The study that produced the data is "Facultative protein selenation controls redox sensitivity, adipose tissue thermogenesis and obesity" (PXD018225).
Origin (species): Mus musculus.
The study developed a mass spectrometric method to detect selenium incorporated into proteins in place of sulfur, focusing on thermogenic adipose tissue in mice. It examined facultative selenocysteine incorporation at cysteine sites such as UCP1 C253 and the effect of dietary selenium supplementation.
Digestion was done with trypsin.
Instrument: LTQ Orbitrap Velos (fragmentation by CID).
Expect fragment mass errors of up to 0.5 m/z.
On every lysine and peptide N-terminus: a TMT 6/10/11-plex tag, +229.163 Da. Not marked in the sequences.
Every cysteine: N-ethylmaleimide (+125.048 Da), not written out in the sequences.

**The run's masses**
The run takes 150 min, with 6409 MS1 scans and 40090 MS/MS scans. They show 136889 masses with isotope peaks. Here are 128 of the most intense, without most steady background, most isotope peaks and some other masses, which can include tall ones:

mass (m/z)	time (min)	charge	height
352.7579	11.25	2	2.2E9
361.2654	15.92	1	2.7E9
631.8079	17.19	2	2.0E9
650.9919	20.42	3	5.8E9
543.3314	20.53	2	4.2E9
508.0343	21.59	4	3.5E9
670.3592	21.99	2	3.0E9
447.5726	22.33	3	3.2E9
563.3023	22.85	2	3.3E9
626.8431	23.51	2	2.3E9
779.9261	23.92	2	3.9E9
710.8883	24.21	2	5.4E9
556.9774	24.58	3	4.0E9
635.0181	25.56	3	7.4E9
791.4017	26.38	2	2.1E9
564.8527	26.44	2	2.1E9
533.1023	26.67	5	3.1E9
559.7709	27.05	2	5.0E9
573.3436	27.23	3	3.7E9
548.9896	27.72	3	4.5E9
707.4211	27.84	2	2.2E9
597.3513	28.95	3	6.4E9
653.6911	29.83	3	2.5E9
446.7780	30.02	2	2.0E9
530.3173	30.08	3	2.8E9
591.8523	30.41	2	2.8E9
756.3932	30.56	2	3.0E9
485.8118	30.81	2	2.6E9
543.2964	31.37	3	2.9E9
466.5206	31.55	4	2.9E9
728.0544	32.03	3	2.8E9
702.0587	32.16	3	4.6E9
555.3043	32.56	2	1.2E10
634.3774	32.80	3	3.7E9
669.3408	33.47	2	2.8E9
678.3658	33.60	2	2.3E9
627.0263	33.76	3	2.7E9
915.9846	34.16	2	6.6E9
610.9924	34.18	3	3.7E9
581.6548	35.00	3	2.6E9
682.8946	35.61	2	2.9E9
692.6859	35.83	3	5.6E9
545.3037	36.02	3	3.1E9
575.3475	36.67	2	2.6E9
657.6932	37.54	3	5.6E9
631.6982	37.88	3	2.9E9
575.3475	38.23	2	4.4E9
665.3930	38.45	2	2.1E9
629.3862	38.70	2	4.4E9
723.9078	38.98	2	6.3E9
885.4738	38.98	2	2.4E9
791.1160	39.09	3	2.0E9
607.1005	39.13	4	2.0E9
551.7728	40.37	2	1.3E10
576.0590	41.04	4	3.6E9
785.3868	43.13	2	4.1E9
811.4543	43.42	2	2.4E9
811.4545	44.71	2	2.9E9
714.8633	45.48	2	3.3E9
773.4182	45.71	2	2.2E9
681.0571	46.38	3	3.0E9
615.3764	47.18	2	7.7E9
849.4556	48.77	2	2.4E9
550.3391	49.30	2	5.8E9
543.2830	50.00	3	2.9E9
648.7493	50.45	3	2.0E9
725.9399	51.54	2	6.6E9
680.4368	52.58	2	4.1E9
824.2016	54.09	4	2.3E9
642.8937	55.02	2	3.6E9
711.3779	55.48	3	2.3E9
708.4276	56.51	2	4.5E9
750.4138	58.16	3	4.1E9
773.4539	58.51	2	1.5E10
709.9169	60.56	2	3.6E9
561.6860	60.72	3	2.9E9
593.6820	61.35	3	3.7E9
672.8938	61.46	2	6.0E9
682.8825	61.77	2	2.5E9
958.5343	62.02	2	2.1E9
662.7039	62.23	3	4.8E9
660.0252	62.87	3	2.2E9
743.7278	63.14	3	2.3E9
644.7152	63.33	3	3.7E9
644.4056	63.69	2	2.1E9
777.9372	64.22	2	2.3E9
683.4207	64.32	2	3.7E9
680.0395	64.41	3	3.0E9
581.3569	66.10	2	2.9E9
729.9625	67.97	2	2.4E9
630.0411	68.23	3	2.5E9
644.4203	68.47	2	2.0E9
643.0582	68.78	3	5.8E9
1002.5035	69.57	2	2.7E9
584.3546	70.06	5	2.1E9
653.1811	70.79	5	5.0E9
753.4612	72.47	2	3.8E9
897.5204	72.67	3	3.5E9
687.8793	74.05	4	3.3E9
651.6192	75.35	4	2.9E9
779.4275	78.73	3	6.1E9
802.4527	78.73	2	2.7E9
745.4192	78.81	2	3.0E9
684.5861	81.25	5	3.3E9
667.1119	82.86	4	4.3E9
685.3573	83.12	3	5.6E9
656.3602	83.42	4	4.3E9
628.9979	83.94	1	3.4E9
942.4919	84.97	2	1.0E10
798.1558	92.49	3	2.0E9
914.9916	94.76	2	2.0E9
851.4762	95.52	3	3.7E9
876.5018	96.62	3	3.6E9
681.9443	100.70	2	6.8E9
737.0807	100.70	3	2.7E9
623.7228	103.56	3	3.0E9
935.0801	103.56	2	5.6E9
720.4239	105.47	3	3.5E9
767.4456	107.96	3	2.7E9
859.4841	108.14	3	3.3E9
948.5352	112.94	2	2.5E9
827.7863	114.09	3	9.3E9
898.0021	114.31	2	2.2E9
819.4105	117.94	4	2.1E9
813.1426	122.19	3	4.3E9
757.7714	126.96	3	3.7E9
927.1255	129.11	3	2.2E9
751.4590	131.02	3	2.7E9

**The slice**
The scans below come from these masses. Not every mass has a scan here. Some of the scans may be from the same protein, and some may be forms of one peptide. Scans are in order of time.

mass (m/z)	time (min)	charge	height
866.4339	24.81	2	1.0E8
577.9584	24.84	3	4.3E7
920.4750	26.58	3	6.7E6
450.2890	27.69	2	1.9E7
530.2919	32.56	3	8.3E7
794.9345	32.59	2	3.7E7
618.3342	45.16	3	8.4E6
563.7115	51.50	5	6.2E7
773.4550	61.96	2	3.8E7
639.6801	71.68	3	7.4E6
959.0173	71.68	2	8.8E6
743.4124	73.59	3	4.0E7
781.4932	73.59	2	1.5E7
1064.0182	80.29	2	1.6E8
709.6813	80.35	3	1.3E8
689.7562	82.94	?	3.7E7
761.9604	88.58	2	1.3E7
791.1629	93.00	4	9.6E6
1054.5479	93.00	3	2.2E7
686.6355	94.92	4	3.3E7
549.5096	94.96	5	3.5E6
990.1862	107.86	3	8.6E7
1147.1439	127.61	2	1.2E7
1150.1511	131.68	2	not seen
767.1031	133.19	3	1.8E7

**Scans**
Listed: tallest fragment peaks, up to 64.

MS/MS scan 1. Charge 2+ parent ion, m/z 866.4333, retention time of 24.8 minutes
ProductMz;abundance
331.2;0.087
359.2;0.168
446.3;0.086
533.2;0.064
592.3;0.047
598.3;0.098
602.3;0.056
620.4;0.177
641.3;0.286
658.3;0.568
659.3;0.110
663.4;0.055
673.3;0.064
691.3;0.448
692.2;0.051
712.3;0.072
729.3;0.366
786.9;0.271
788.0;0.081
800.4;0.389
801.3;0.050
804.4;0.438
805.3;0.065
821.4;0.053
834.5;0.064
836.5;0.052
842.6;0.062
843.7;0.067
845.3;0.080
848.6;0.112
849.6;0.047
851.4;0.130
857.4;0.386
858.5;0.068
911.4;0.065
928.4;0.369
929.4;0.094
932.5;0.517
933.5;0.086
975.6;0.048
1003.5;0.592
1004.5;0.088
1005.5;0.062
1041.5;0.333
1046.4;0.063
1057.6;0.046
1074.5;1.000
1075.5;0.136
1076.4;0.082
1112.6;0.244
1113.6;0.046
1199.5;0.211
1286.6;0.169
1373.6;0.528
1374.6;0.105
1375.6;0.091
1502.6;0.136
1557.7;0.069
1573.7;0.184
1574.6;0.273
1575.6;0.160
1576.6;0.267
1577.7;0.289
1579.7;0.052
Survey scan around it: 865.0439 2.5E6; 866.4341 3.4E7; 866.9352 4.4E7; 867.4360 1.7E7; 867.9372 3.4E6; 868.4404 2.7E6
Peptide: ESSSALQAAPCSAR (confidence 99%)
Source protein: 3-ketoacyl-CoA thiolase A, peroxisomal (Acaa1a, Q921H8)
Fragment matches: 658.3 y5, 729.3 y6, 800.4 y7, 928.4 y8, 1041.5 y9, 1112.6 y10, 1199.5 y11, 1286.6 y12, 1373.6 y13, 359.2 b1, 446.3 b2, 533.2 b3, 620.4 b4, 691.3 b5, 804.4 b6, 932.5 b7, 1003.5 b8, 1074.5 b9, 1557.7 b13, 641.3 y5-NH3, 712.3 y6-NH3, 911.4 y8-NH3, 602.3 b4-H2O, 673.3 b5-H2O, 1057.6 b9-NH3, 331.2 a1, 592.3 a4, 663.4 a5, 975.6 a8, 857.4 p-H2O++, 659.3 y5 isotope, 692.2 b5 isotope, 801.3 y7 isotope, 805.3 b6 isotope, 929.4 y8 isotope, 933.5 b7 isotope, 1004.5 b8 isotope, 1075.5 b9 isotope, 1113.6 y10 isotope, 1374.6 y13 isotope

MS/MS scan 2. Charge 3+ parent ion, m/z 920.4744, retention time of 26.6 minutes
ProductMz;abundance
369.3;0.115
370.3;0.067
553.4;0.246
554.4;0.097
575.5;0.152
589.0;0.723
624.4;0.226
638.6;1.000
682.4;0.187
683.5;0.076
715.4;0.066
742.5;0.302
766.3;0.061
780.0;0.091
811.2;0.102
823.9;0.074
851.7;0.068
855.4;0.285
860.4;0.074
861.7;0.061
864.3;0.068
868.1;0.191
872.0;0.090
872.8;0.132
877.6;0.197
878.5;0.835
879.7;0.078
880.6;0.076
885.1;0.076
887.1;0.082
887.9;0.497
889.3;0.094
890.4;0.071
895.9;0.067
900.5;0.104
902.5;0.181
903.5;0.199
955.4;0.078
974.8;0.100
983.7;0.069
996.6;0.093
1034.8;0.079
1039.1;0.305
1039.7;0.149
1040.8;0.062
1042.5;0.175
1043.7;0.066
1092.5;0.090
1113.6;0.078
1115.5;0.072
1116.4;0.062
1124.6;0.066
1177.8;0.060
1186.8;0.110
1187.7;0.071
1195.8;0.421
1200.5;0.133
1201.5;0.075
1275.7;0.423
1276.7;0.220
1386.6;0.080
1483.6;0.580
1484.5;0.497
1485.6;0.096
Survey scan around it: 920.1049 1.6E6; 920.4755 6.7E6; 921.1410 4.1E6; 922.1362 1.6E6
Peptide: RPGGPSPLNAVPGESASGSEPSEPPR with an M+1 precursor (confidence 99%)
Source protein: Protein PRRC2A (Prrc2a, Q7TSC1)
Fragment matches: 369.3 y3, 682.4 y6, 955.4 y9, 1042.5 y10, 1113.6 y11, 1200.5 y12, 1386.6 y14, 1483.6 y15, 742.5 y15++, 878.5 b7, 553.4 b9++, 589.0 b10++, 1275.7 b11, 638.6 b11++, 715.4 b13++, 780.0 b14++, 902.5 b17++, 974.8 b19++, 1039.1 b20++, 1195.8 b23++, 1186.8 b23-H2O++ or y25++, 683.5 y6 isotope, 879.7 b7 isotope, 1043.7 y10 isotope, 1201.5 y12 isotope, 1276.7 b11 isotope, 1484.5 y15 isotope

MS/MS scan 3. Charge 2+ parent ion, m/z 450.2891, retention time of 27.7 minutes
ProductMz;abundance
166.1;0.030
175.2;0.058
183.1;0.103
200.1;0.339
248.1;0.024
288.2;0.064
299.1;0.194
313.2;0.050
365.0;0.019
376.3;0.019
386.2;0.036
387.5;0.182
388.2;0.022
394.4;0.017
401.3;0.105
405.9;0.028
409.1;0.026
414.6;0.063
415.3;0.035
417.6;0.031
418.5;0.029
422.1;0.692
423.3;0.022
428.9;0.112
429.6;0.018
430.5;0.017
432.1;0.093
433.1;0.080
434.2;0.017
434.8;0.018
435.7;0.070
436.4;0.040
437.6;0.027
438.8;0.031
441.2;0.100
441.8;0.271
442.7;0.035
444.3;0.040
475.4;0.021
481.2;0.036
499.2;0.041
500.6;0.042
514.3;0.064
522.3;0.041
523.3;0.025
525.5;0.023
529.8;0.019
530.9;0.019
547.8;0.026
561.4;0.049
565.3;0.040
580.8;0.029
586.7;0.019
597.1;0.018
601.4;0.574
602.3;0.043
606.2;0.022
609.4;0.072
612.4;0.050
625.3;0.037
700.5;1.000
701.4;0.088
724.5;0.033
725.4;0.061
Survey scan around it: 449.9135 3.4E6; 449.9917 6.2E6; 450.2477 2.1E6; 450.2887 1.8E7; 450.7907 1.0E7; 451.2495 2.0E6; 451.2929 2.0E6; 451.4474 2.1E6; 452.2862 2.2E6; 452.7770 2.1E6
Peptide: unassigned

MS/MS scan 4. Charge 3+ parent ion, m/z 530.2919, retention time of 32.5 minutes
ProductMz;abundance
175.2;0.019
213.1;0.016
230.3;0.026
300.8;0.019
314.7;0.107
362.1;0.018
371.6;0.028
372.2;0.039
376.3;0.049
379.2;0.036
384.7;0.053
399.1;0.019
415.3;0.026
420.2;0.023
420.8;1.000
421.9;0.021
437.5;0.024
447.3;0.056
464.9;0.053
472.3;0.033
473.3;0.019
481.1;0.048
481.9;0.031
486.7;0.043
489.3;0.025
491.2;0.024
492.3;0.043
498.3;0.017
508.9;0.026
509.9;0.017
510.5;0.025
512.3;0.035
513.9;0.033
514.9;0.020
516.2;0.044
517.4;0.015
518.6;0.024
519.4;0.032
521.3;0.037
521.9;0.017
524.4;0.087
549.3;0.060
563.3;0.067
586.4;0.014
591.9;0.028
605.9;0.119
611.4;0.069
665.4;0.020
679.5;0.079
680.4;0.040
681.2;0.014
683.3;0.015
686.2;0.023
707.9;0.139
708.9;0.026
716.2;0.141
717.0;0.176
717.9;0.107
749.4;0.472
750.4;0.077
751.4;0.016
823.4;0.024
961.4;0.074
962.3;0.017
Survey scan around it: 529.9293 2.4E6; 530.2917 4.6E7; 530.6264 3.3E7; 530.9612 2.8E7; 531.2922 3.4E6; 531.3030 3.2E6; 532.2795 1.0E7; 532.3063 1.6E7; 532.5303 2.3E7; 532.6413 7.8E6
Peptide: GQGRPDWAIFGR (confidence 99%)
Source protein: Supervillin (Svil, Q8K4L3)
Fragment matches: 379.2 y3, 492.3 y4, 563.3 y5, 749.4 y6, 961.4 y8, 415.3 b2, 314.7 b4++, 420.8 b6++, 513.9 b7++, 549.3 b8++, 605.9 b9++, 679.5 b10++, 707.9 b11++, 611.4 b4-NH3, 524.4 p-H2O+++, 750.4 y6 isotope, 962.3 y8 isotope

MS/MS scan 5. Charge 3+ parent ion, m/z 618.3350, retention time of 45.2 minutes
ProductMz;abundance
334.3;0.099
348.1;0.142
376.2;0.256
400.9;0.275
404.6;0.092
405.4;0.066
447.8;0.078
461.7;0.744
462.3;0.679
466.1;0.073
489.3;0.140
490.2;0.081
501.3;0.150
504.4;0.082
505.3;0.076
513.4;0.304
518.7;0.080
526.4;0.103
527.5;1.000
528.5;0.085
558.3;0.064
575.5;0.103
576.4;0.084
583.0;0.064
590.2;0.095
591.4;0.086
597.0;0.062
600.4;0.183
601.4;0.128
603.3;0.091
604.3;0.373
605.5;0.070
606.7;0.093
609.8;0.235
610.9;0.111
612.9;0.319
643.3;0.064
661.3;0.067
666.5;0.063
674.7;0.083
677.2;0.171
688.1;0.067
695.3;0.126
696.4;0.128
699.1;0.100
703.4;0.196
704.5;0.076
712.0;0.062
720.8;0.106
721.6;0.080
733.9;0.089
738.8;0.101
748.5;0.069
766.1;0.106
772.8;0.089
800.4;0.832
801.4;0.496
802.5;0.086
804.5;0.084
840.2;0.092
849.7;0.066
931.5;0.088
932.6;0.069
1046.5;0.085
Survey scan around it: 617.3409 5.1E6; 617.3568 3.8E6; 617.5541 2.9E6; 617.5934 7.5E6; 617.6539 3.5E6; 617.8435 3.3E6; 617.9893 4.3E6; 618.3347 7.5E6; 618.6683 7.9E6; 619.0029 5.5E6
Peptide: GVDGHLNMPVCK (confidence 99%)
Source protein: General transcription factor 3C polypeptide 1 (Gtf3c1, Q8K284)
Fragment matches: 376.2 y1, 604.3 y2, 703.4 y3, 800.4 y4, 400.9 y4++, 931.5 y5, 501.3 b3, 558.3 b4, 695.3 b5, 348.1 b5++, 461.7 b7++, 527.5 b8++, 605.5 y2 isotope, 704.5 y3 isotope, 801.4 y4 isotope

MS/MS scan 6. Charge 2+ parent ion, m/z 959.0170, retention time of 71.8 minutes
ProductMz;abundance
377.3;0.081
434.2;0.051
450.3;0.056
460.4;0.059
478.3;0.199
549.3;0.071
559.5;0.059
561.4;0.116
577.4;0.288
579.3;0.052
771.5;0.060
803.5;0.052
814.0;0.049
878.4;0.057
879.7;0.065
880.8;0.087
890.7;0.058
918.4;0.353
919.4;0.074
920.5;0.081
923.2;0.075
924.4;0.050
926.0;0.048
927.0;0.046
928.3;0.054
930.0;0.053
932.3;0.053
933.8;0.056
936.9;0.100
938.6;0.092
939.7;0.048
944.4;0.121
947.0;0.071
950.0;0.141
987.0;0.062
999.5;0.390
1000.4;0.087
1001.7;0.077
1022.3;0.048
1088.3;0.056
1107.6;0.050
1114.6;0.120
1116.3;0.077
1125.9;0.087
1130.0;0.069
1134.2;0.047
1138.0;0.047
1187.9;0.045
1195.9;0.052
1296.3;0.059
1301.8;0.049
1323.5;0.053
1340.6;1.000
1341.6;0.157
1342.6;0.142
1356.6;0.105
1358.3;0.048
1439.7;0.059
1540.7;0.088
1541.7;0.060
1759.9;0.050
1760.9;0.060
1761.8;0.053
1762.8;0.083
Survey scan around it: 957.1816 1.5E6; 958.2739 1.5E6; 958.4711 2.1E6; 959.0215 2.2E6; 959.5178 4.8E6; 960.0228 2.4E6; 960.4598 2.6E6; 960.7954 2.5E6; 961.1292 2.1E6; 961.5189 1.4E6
Peptide: FTVPEDCPIGQK (confidence 99%)
Source protein: AMP deaminase 3 (Ampd3, O08739)
Fragment matches: 561.4 y3, 771.5 y5, 999.5 y6, 1114.6 y7, 1340.6 y9, 1439.7 y10, 1540.7 y11, 377.3 b1, 478.3 b2, 577.4 b3, 803.5 b5, 918.4 b6, 1356.6 b9, 1541.7 b11, 460.4 b2-H2O, 559.5 b3-H2O, 450.3 a2, 549.3 a3, 950.0 p-H2O++, 919.4 b6 isotope, 1000.4 y6 isotope, 1341.6 y9 isotope

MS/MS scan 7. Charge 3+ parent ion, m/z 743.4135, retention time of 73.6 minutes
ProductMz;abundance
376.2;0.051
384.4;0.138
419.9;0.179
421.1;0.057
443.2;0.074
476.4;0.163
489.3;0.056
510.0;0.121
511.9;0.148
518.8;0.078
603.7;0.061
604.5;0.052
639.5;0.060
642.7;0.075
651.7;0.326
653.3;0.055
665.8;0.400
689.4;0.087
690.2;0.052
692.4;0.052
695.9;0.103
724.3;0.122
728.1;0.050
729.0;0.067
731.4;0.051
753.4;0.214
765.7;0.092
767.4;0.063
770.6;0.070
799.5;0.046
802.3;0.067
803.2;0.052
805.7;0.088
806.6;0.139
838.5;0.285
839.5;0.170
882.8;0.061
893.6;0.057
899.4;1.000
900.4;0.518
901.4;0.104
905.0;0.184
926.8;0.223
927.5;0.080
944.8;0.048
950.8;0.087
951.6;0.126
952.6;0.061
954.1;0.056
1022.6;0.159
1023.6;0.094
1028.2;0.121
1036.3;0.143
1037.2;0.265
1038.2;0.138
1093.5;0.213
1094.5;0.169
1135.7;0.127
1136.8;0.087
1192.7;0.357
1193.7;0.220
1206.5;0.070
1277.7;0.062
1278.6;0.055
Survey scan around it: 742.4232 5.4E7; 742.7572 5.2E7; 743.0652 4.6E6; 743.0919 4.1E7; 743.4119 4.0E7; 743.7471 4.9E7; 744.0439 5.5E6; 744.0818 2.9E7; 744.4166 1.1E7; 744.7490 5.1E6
Peptide: VNPLGGAIALGHPLGCTGAR (confidence 99%)
Source protein: 3-ketoacyl-CoA thiolase A, peroxisomal (Acaa1a, Q921H8) (or a close relative)
Fragment matches: 689.4 y6, 802.3 y7, 899.4 y8, 1036.3 y9, 518.8 y9++, 1093.5 y10, 1206.5 y11, 1277.7 y12, 639.5 y12++, 695.9 y13++, 731.4 y14++, 893.6 y18++, 950.8 y19++, 443.2 b2, 653.3 b4, 767.4 b6, 384.4 b6++, 838.5 b7, 419.9 b7++, 951.6 b8, 1022.6 b9, 511.9 b9++, 1135.7 b10, 1192.7 b11, 665.8 b12++, 770.6 b14++, 692.4 b5-H2O, 839.5 b7 isotope, 900.4 y8 isotope, 952.6 b8 isotope, 1023.6 b9 isotope, 1094.5 y10 isotope, 1136.8 b10 isotope, 1193.7 b11 isotope, 1278.6 y12 isotope

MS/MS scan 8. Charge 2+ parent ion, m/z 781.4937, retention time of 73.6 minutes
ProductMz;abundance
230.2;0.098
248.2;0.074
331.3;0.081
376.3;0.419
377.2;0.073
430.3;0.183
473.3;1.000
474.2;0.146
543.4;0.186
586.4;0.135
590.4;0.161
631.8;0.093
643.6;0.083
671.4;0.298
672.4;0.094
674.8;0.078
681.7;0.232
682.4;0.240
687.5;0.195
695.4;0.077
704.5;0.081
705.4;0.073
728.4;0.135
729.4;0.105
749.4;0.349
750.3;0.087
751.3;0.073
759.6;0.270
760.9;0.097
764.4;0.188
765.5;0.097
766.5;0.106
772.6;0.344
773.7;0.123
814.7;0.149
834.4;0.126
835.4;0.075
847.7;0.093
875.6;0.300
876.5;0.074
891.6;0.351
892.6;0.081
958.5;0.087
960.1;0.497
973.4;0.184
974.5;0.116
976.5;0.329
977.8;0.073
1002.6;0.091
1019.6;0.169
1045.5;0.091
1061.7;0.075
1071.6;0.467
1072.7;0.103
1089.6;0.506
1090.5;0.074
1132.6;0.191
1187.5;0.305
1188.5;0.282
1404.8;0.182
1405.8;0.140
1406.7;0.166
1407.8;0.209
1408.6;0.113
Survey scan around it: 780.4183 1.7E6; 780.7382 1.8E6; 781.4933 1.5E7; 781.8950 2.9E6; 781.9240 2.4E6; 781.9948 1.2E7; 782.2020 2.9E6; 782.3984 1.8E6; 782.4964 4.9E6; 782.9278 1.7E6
Peptide: TVLQGFTIPK (confidence 99%)
Source protein: Cytochrome P450 2U1 (Cyp2u1, Q9CX98)
Fragment matches: 376.3 y1, 473.3 y2, 586.4 y3, 687.5 y4, 834.4 y5, 891.6 y6, 1019.6 y7, 1132.6 y8, 331.3 b1, 430.3 b2, 543.4 b3, 671.4 b4, 728.4 b5, 875.6 b6, 976.5 b7, 1089.6 b8, 1002.6 y7-NH3, 958.5 b7-H2O, 1071.6 b8-H2O, 1061.7 a8, 772.6 p-H2O++, 377.2 y1 isotope, 474.2 y2 isotope, 672.4 b4 isotope, 835.4 y5 isotope, 876.5 b6 isotope, 892.6 y6 isotope, 1072.7 b8-H2O isotope, 1090.5 b8 isotope

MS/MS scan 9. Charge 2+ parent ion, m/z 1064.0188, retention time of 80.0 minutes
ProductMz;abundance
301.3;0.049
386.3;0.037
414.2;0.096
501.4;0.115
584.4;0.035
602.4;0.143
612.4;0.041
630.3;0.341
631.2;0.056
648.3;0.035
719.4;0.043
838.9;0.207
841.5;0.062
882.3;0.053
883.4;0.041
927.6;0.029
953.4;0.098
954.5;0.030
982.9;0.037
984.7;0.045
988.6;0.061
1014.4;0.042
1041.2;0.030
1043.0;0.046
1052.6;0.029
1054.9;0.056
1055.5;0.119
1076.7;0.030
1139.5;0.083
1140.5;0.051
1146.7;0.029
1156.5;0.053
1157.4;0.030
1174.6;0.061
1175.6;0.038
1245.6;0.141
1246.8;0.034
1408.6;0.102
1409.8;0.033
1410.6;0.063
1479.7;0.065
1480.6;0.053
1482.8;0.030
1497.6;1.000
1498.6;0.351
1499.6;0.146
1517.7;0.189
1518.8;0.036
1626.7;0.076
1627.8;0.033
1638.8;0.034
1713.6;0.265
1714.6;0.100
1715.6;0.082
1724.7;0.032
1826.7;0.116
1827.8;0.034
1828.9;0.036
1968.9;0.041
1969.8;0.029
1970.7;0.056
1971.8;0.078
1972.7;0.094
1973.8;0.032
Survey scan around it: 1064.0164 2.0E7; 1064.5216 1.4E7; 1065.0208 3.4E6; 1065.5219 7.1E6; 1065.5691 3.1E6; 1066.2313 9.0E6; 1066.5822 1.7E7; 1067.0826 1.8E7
Peptide: AISEPNFSVAYANMCR (confidence 99%)
Source protein: Eukaryotic translation initiation factor 4 gamma 1 (Eif4g1, Q6NZJ6)
Fragment matches: 648.3 y4, 719.4 y5, 882.3 y6, 953.4 y7, 1139.5 y9, 1497.6 y12, 1626.7 y13, 1713.6 y14, 1826.7 y15, 414.2 b2, 501.4 b3, 630.3 b4, 841.5 b6, 988.6 b7, 1174.6 b9, 1245.6 b10, 1408.6 b11, 1724.7 b14, 612.4 b4-H2O, 1156.5 b9-H2O, 386.3 a2, 602.4 a4, 1054.9 p-H2O++, 954.5 y7 isotope, 1140.5 y9 isotope, 1157.4 b9-H2O isotope, 1175.6 b9 isotope, 1246.8 b10 isotope, 1409.8 b11 isotope, 1498.6 y12 isotope, 1627.8 y13 isotope, 1714.6 y14 isotope, 1827.8 y15 isotope

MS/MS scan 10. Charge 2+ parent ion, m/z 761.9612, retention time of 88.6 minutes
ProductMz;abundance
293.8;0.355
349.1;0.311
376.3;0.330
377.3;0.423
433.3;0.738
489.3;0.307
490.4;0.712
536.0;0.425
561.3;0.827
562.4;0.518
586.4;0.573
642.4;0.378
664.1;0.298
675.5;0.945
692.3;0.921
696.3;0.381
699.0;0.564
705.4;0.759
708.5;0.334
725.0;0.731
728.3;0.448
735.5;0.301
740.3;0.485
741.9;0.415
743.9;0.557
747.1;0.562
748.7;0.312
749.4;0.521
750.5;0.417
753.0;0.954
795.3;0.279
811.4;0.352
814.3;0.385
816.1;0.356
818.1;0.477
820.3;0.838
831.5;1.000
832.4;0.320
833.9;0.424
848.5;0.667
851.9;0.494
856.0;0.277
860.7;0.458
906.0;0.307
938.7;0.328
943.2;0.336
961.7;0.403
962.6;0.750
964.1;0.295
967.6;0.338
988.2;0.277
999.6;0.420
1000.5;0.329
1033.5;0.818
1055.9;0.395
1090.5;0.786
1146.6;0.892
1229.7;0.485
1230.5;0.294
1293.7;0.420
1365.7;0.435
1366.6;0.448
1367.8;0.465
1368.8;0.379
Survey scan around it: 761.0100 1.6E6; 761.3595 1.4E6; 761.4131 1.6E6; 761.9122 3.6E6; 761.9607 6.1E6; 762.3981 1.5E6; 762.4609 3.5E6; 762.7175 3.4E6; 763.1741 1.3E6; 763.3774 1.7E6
Peptide: FLAMGVLEGK (confidence 99%)
Source protein: Ubiquitin carboxyl-terminal hydrolase 25 (Usp25, P57080)
Fragment matches: 376.3 y1, 433.3 y2, 675.5 y4, 831.5 y6, 962.6 y7, 1033.5 y8, 1146.6 y9, 377.3 b1, 490.4 b2, 561.3 b3, 692.3 b4, 749.4 b5, 848.5 b6, 1090.5 b8, 349.1 a1, 753.0 p-H2O++, 832.4 y6 isotope

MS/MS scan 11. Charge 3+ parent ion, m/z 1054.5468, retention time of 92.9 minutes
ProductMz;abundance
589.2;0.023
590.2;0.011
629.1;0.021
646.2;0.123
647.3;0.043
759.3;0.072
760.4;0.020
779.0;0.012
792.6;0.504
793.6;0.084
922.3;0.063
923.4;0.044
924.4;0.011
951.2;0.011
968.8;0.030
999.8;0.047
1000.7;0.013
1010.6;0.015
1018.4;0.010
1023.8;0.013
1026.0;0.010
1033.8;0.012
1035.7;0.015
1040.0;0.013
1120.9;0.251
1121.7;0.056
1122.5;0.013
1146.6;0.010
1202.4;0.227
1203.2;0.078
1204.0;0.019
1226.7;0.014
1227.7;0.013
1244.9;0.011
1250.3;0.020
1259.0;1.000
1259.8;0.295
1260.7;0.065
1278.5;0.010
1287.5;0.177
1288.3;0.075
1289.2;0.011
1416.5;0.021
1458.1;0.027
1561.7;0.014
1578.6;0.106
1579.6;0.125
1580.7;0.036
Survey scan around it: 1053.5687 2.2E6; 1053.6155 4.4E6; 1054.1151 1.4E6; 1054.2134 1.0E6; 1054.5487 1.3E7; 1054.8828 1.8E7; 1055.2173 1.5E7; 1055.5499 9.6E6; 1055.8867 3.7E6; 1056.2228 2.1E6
Peptide: TPSLLEQEVKPSTELEYLGPDEND (confidence 90%)
Source protein: Solute carrier family 2, facilitated glucose transporter member 4 (Slc2a4, P14142)
Fragment matches: 589.2 y5, 646.2 y6, 759.3 y7, 922.3 y8, 1578.6 y14, 968.8 y15++, 1416.5 y23++, 1226.7 b9, 792.6 b10++, 999.8 b14++, 1120.9 b16++, 1259.0 b18++, 1287.5 b19++, 629.1 y6-NH3, 590.2 y5 isotope, 647.3 y6 isotope, 760.4 y7 isotope, 923.4 y8 isotope, 1227.7 b9 isotope, 1579.6 y14 isotope

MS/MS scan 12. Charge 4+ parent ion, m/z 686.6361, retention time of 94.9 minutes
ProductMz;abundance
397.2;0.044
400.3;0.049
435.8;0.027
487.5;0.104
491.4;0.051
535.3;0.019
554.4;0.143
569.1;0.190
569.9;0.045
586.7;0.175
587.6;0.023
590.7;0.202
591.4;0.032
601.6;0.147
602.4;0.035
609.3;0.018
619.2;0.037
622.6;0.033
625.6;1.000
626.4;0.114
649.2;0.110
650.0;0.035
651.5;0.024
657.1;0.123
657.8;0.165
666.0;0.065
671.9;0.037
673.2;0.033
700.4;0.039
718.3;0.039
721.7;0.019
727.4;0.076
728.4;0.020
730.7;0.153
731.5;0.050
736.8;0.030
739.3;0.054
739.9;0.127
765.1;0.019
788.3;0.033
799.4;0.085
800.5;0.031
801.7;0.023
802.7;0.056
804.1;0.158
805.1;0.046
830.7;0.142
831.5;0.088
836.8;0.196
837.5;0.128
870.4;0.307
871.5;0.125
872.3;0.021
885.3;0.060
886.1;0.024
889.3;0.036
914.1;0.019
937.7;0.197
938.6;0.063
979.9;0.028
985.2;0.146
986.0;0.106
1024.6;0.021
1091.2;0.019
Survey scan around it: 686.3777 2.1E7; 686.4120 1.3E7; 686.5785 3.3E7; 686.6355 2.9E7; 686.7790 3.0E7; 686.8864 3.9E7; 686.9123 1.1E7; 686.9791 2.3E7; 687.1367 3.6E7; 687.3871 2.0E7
Peptide: IEPMVAPGIEFEPMLIPHHK (confidence 99%)
Source protein: Triacylglycerol hydrolase DDHD2 (Ddhd2, Q80Y98)
Fragment matches: 601.6 y8++, 739.3 y10++, 804.1 y11++, 937.7 y14++, 625.6 y14+++, 649.2 y15+++, 569.1 b3, 700.4 b4, 799.4 b5, 870.4 b6, 1024.6 b8, 886.1 b14++, 487.5 y6++ or y10-H2O+++, 800.5 b5 isotope, 871.5 b6 isotope

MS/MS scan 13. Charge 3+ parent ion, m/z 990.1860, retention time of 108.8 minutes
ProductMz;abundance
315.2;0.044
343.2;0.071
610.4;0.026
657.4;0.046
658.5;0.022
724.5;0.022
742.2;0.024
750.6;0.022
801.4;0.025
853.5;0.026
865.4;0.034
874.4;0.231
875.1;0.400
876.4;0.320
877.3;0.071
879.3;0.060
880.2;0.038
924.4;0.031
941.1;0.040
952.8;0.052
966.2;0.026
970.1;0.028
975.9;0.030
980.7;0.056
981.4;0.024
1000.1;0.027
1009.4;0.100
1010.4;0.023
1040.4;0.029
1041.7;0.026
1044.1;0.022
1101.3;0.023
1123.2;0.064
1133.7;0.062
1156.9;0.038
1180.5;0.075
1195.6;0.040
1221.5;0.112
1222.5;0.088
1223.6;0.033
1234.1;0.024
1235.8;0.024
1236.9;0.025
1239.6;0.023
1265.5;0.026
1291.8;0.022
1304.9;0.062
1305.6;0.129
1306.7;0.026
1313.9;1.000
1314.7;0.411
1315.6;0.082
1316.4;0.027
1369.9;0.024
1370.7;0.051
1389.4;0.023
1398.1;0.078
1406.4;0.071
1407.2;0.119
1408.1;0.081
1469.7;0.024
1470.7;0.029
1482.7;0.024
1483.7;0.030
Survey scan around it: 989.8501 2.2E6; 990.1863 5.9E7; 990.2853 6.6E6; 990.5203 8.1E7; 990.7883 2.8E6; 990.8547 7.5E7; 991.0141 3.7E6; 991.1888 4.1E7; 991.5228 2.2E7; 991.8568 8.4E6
Peptide: LPGINCGPDFTPSFANLGRPALSNR (confidence 99%)
Source protein: Eukaryotic translation initiation factor 4 gamma 1 (Eif4g1, Q6NZJ6)
Fragment matches: 657.4 y6, 750.6 y14++, 874.4 y16++, 980.7 y18++, 1123.2 y20++, 1313.9 y24++, 876.4 y24+++, 343.2 b1, 610.4 b4, 724.5 b5, 1009.4 b7, 1221.5 b9, 1469.7 b11, 853.5 y8-NH3, 1305.6 y24-NH3++, 315.2 a1, 1010.4 b7 isotope, 1222.5 b9 isotope

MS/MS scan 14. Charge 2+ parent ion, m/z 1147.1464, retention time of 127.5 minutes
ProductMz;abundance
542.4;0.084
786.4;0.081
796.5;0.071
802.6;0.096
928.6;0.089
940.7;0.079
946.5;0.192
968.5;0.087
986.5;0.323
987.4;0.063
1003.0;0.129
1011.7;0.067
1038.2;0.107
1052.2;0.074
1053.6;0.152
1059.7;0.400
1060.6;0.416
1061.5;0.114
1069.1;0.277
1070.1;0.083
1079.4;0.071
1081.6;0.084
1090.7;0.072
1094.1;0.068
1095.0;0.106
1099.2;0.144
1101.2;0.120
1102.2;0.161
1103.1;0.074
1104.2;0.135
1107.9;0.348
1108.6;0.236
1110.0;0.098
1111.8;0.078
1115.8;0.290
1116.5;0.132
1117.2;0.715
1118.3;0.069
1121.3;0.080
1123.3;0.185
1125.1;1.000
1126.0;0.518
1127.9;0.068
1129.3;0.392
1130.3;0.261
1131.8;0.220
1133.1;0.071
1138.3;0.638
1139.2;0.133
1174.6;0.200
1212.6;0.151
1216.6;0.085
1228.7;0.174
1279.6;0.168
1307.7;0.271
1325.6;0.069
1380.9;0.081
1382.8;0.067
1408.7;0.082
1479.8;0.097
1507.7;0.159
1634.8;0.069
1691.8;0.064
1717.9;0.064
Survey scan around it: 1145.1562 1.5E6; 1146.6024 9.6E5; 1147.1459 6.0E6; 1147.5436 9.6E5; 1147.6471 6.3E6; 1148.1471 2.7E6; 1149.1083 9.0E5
Peptide: no confident match

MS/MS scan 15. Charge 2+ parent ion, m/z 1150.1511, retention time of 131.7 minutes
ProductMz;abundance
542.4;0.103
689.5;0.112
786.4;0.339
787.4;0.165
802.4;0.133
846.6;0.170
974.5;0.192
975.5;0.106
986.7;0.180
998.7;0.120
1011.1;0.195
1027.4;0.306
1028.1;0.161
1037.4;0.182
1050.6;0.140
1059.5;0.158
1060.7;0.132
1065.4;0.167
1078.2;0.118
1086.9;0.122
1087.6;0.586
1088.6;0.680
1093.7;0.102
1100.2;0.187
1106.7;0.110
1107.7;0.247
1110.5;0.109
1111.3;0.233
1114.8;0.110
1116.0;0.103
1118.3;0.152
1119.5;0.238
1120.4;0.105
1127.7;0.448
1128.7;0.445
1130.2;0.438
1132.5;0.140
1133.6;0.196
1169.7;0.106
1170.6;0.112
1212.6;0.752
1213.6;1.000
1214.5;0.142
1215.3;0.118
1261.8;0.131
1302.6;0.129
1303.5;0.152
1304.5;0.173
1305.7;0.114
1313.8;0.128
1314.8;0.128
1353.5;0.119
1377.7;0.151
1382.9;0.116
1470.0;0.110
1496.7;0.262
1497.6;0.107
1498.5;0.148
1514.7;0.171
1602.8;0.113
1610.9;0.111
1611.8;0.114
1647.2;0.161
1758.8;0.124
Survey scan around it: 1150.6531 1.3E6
Peptide: IAQFLS[+27.9949]GIPETVPLSTVNR (confidence 90%)
Source protein: 3-ketoacyl-CoA thiolase A, peroxisomal (Acaa1a, Q921H8) (or a close relative)
Fragment matches: 786.4 y7, 1212.6 y11, 542.4 b3, 802.4 b5, 974.5 b7, 1087.6 b8, 1313.8 b10, 1059.5 a8, 689.5 y6 or b4, 1610.9 b13 or y15, 787.4 y7 isotope, 975.5 b7 isotope, 1314.8 b10 isotope

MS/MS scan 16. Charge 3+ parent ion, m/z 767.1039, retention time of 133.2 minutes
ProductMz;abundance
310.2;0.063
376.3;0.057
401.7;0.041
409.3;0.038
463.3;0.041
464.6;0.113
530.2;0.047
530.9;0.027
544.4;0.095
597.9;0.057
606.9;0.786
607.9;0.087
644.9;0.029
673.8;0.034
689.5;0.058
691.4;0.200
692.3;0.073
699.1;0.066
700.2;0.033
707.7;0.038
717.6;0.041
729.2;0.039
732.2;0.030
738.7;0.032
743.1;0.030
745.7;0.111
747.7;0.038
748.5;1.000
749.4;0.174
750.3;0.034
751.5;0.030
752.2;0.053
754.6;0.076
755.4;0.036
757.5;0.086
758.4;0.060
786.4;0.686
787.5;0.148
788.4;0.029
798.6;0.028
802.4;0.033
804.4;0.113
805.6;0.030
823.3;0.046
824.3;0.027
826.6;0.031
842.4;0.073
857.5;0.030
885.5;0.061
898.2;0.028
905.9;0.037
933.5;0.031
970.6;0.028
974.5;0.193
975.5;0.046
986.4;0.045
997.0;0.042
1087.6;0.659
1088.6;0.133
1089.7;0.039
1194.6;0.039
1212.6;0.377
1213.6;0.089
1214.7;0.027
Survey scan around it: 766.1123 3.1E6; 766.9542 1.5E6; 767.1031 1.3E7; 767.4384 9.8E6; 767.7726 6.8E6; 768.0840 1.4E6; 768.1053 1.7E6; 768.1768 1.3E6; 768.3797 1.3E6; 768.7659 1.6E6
Peptide: IAQFLS[+27.9949]GIPETVPLSTVNR (confidence 40%)
Source protein: 3-ketoacyl-CoA thiolase A, peroxisomal (Acaa1a, Q921H8) (or a close relative), if the peptide is right
Fragment matches: 786.4 y7, 885.5 y8, 1212.6 y11, 606.9 y11++, 802.4 b5, 974.5 b7, 1087.6 b8, 544.4 b8++, 757.5 b12++, 748.5 b12-H2O++, 787.5 y7 isotope, 975.5 b7 isotope, 1088.6 b8 isotope, 1213.6 y11 isotope

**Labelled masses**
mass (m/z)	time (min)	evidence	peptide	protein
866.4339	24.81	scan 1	ESSSALQAAPCSAR	Acaa1a
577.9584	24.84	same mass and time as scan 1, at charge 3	ESSSALQAAPCSAR	Acaa1a
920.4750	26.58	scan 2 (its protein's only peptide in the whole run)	RPGGPSPLNAVPGESASGSEPSEPPR with an M+1 precursor	Prrc2a (rests on one peptide)
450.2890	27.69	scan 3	unassigned	-
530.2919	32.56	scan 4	GQGRPDWAIFGR	Svil
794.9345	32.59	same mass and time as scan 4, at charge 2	GQGRPDWAIFGR	Svil
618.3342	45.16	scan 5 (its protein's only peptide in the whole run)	GVDGHLNMPVCK	Gtf3c1 (rests on one peptide)
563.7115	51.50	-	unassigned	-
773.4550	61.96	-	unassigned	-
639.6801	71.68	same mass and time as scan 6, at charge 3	FTVPEDCPIGQK	Ampd3
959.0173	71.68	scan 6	FTVPEDCPIGQK	Ampd3
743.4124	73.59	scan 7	VNPLGGAIALGHPLGCTGAR	Acaa1a (or a close relative)
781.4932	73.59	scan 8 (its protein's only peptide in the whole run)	TVLQGFTIPK	Cyp2u1 (rests on one peptide)
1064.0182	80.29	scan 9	AISEPNFSVAYANMCR	Eif4g1
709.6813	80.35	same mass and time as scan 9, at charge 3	AISEPNFSVAYANMCR	Eif4g1
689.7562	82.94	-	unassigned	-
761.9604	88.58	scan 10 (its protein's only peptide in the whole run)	FLAMGVLEGK	Usp25 (rests on one peptide)
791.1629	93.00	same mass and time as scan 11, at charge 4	TPSLLEQEVKPSTELEYLGPDEND	Slc2a4
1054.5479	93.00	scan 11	TPSLLEQEVKPSTELEYLGPDEND	Slc2a4
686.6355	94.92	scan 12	IEPMVAPGIEFEPMLIPHHK	Ddhd2
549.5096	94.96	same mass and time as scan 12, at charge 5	IEPMVAPGIEFEPMLIPHHK	Ddhd2
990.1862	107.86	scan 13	LPGINCGPDFTPSFANLGRPALSNR	Eif4g1
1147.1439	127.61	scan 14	unassigned	-
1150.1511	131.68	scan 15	IAQFLS[+27.9949]GIPETVPLSTVNR	Acaa1a (or a close relative)
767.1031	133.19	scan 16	IAQFLS[+27.9949]GIPETVPLSTVNR (only a guess)	Acaa1a (or a close relative), if the peptide is right

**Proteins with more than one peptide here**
- Scans 1, 7 and 15: 3 peptides of 3-ketoacyl-CoA thiolase A, peroxisomal (Acaa1a, Q921H8). These scans cover residues 16-29, 103-121 and 366-385 of its 424 residues. 2 of the peptides could also come from a close relative. Scan 16 may belong here too.
- Scans 9 and 13: 2 peptides of Eukaryotic translation initiation factor 4 gamma 1 (Eif4g1, Q6NZJ6). These scans cover residues 661-685 and 809-824 of its 1600 residues.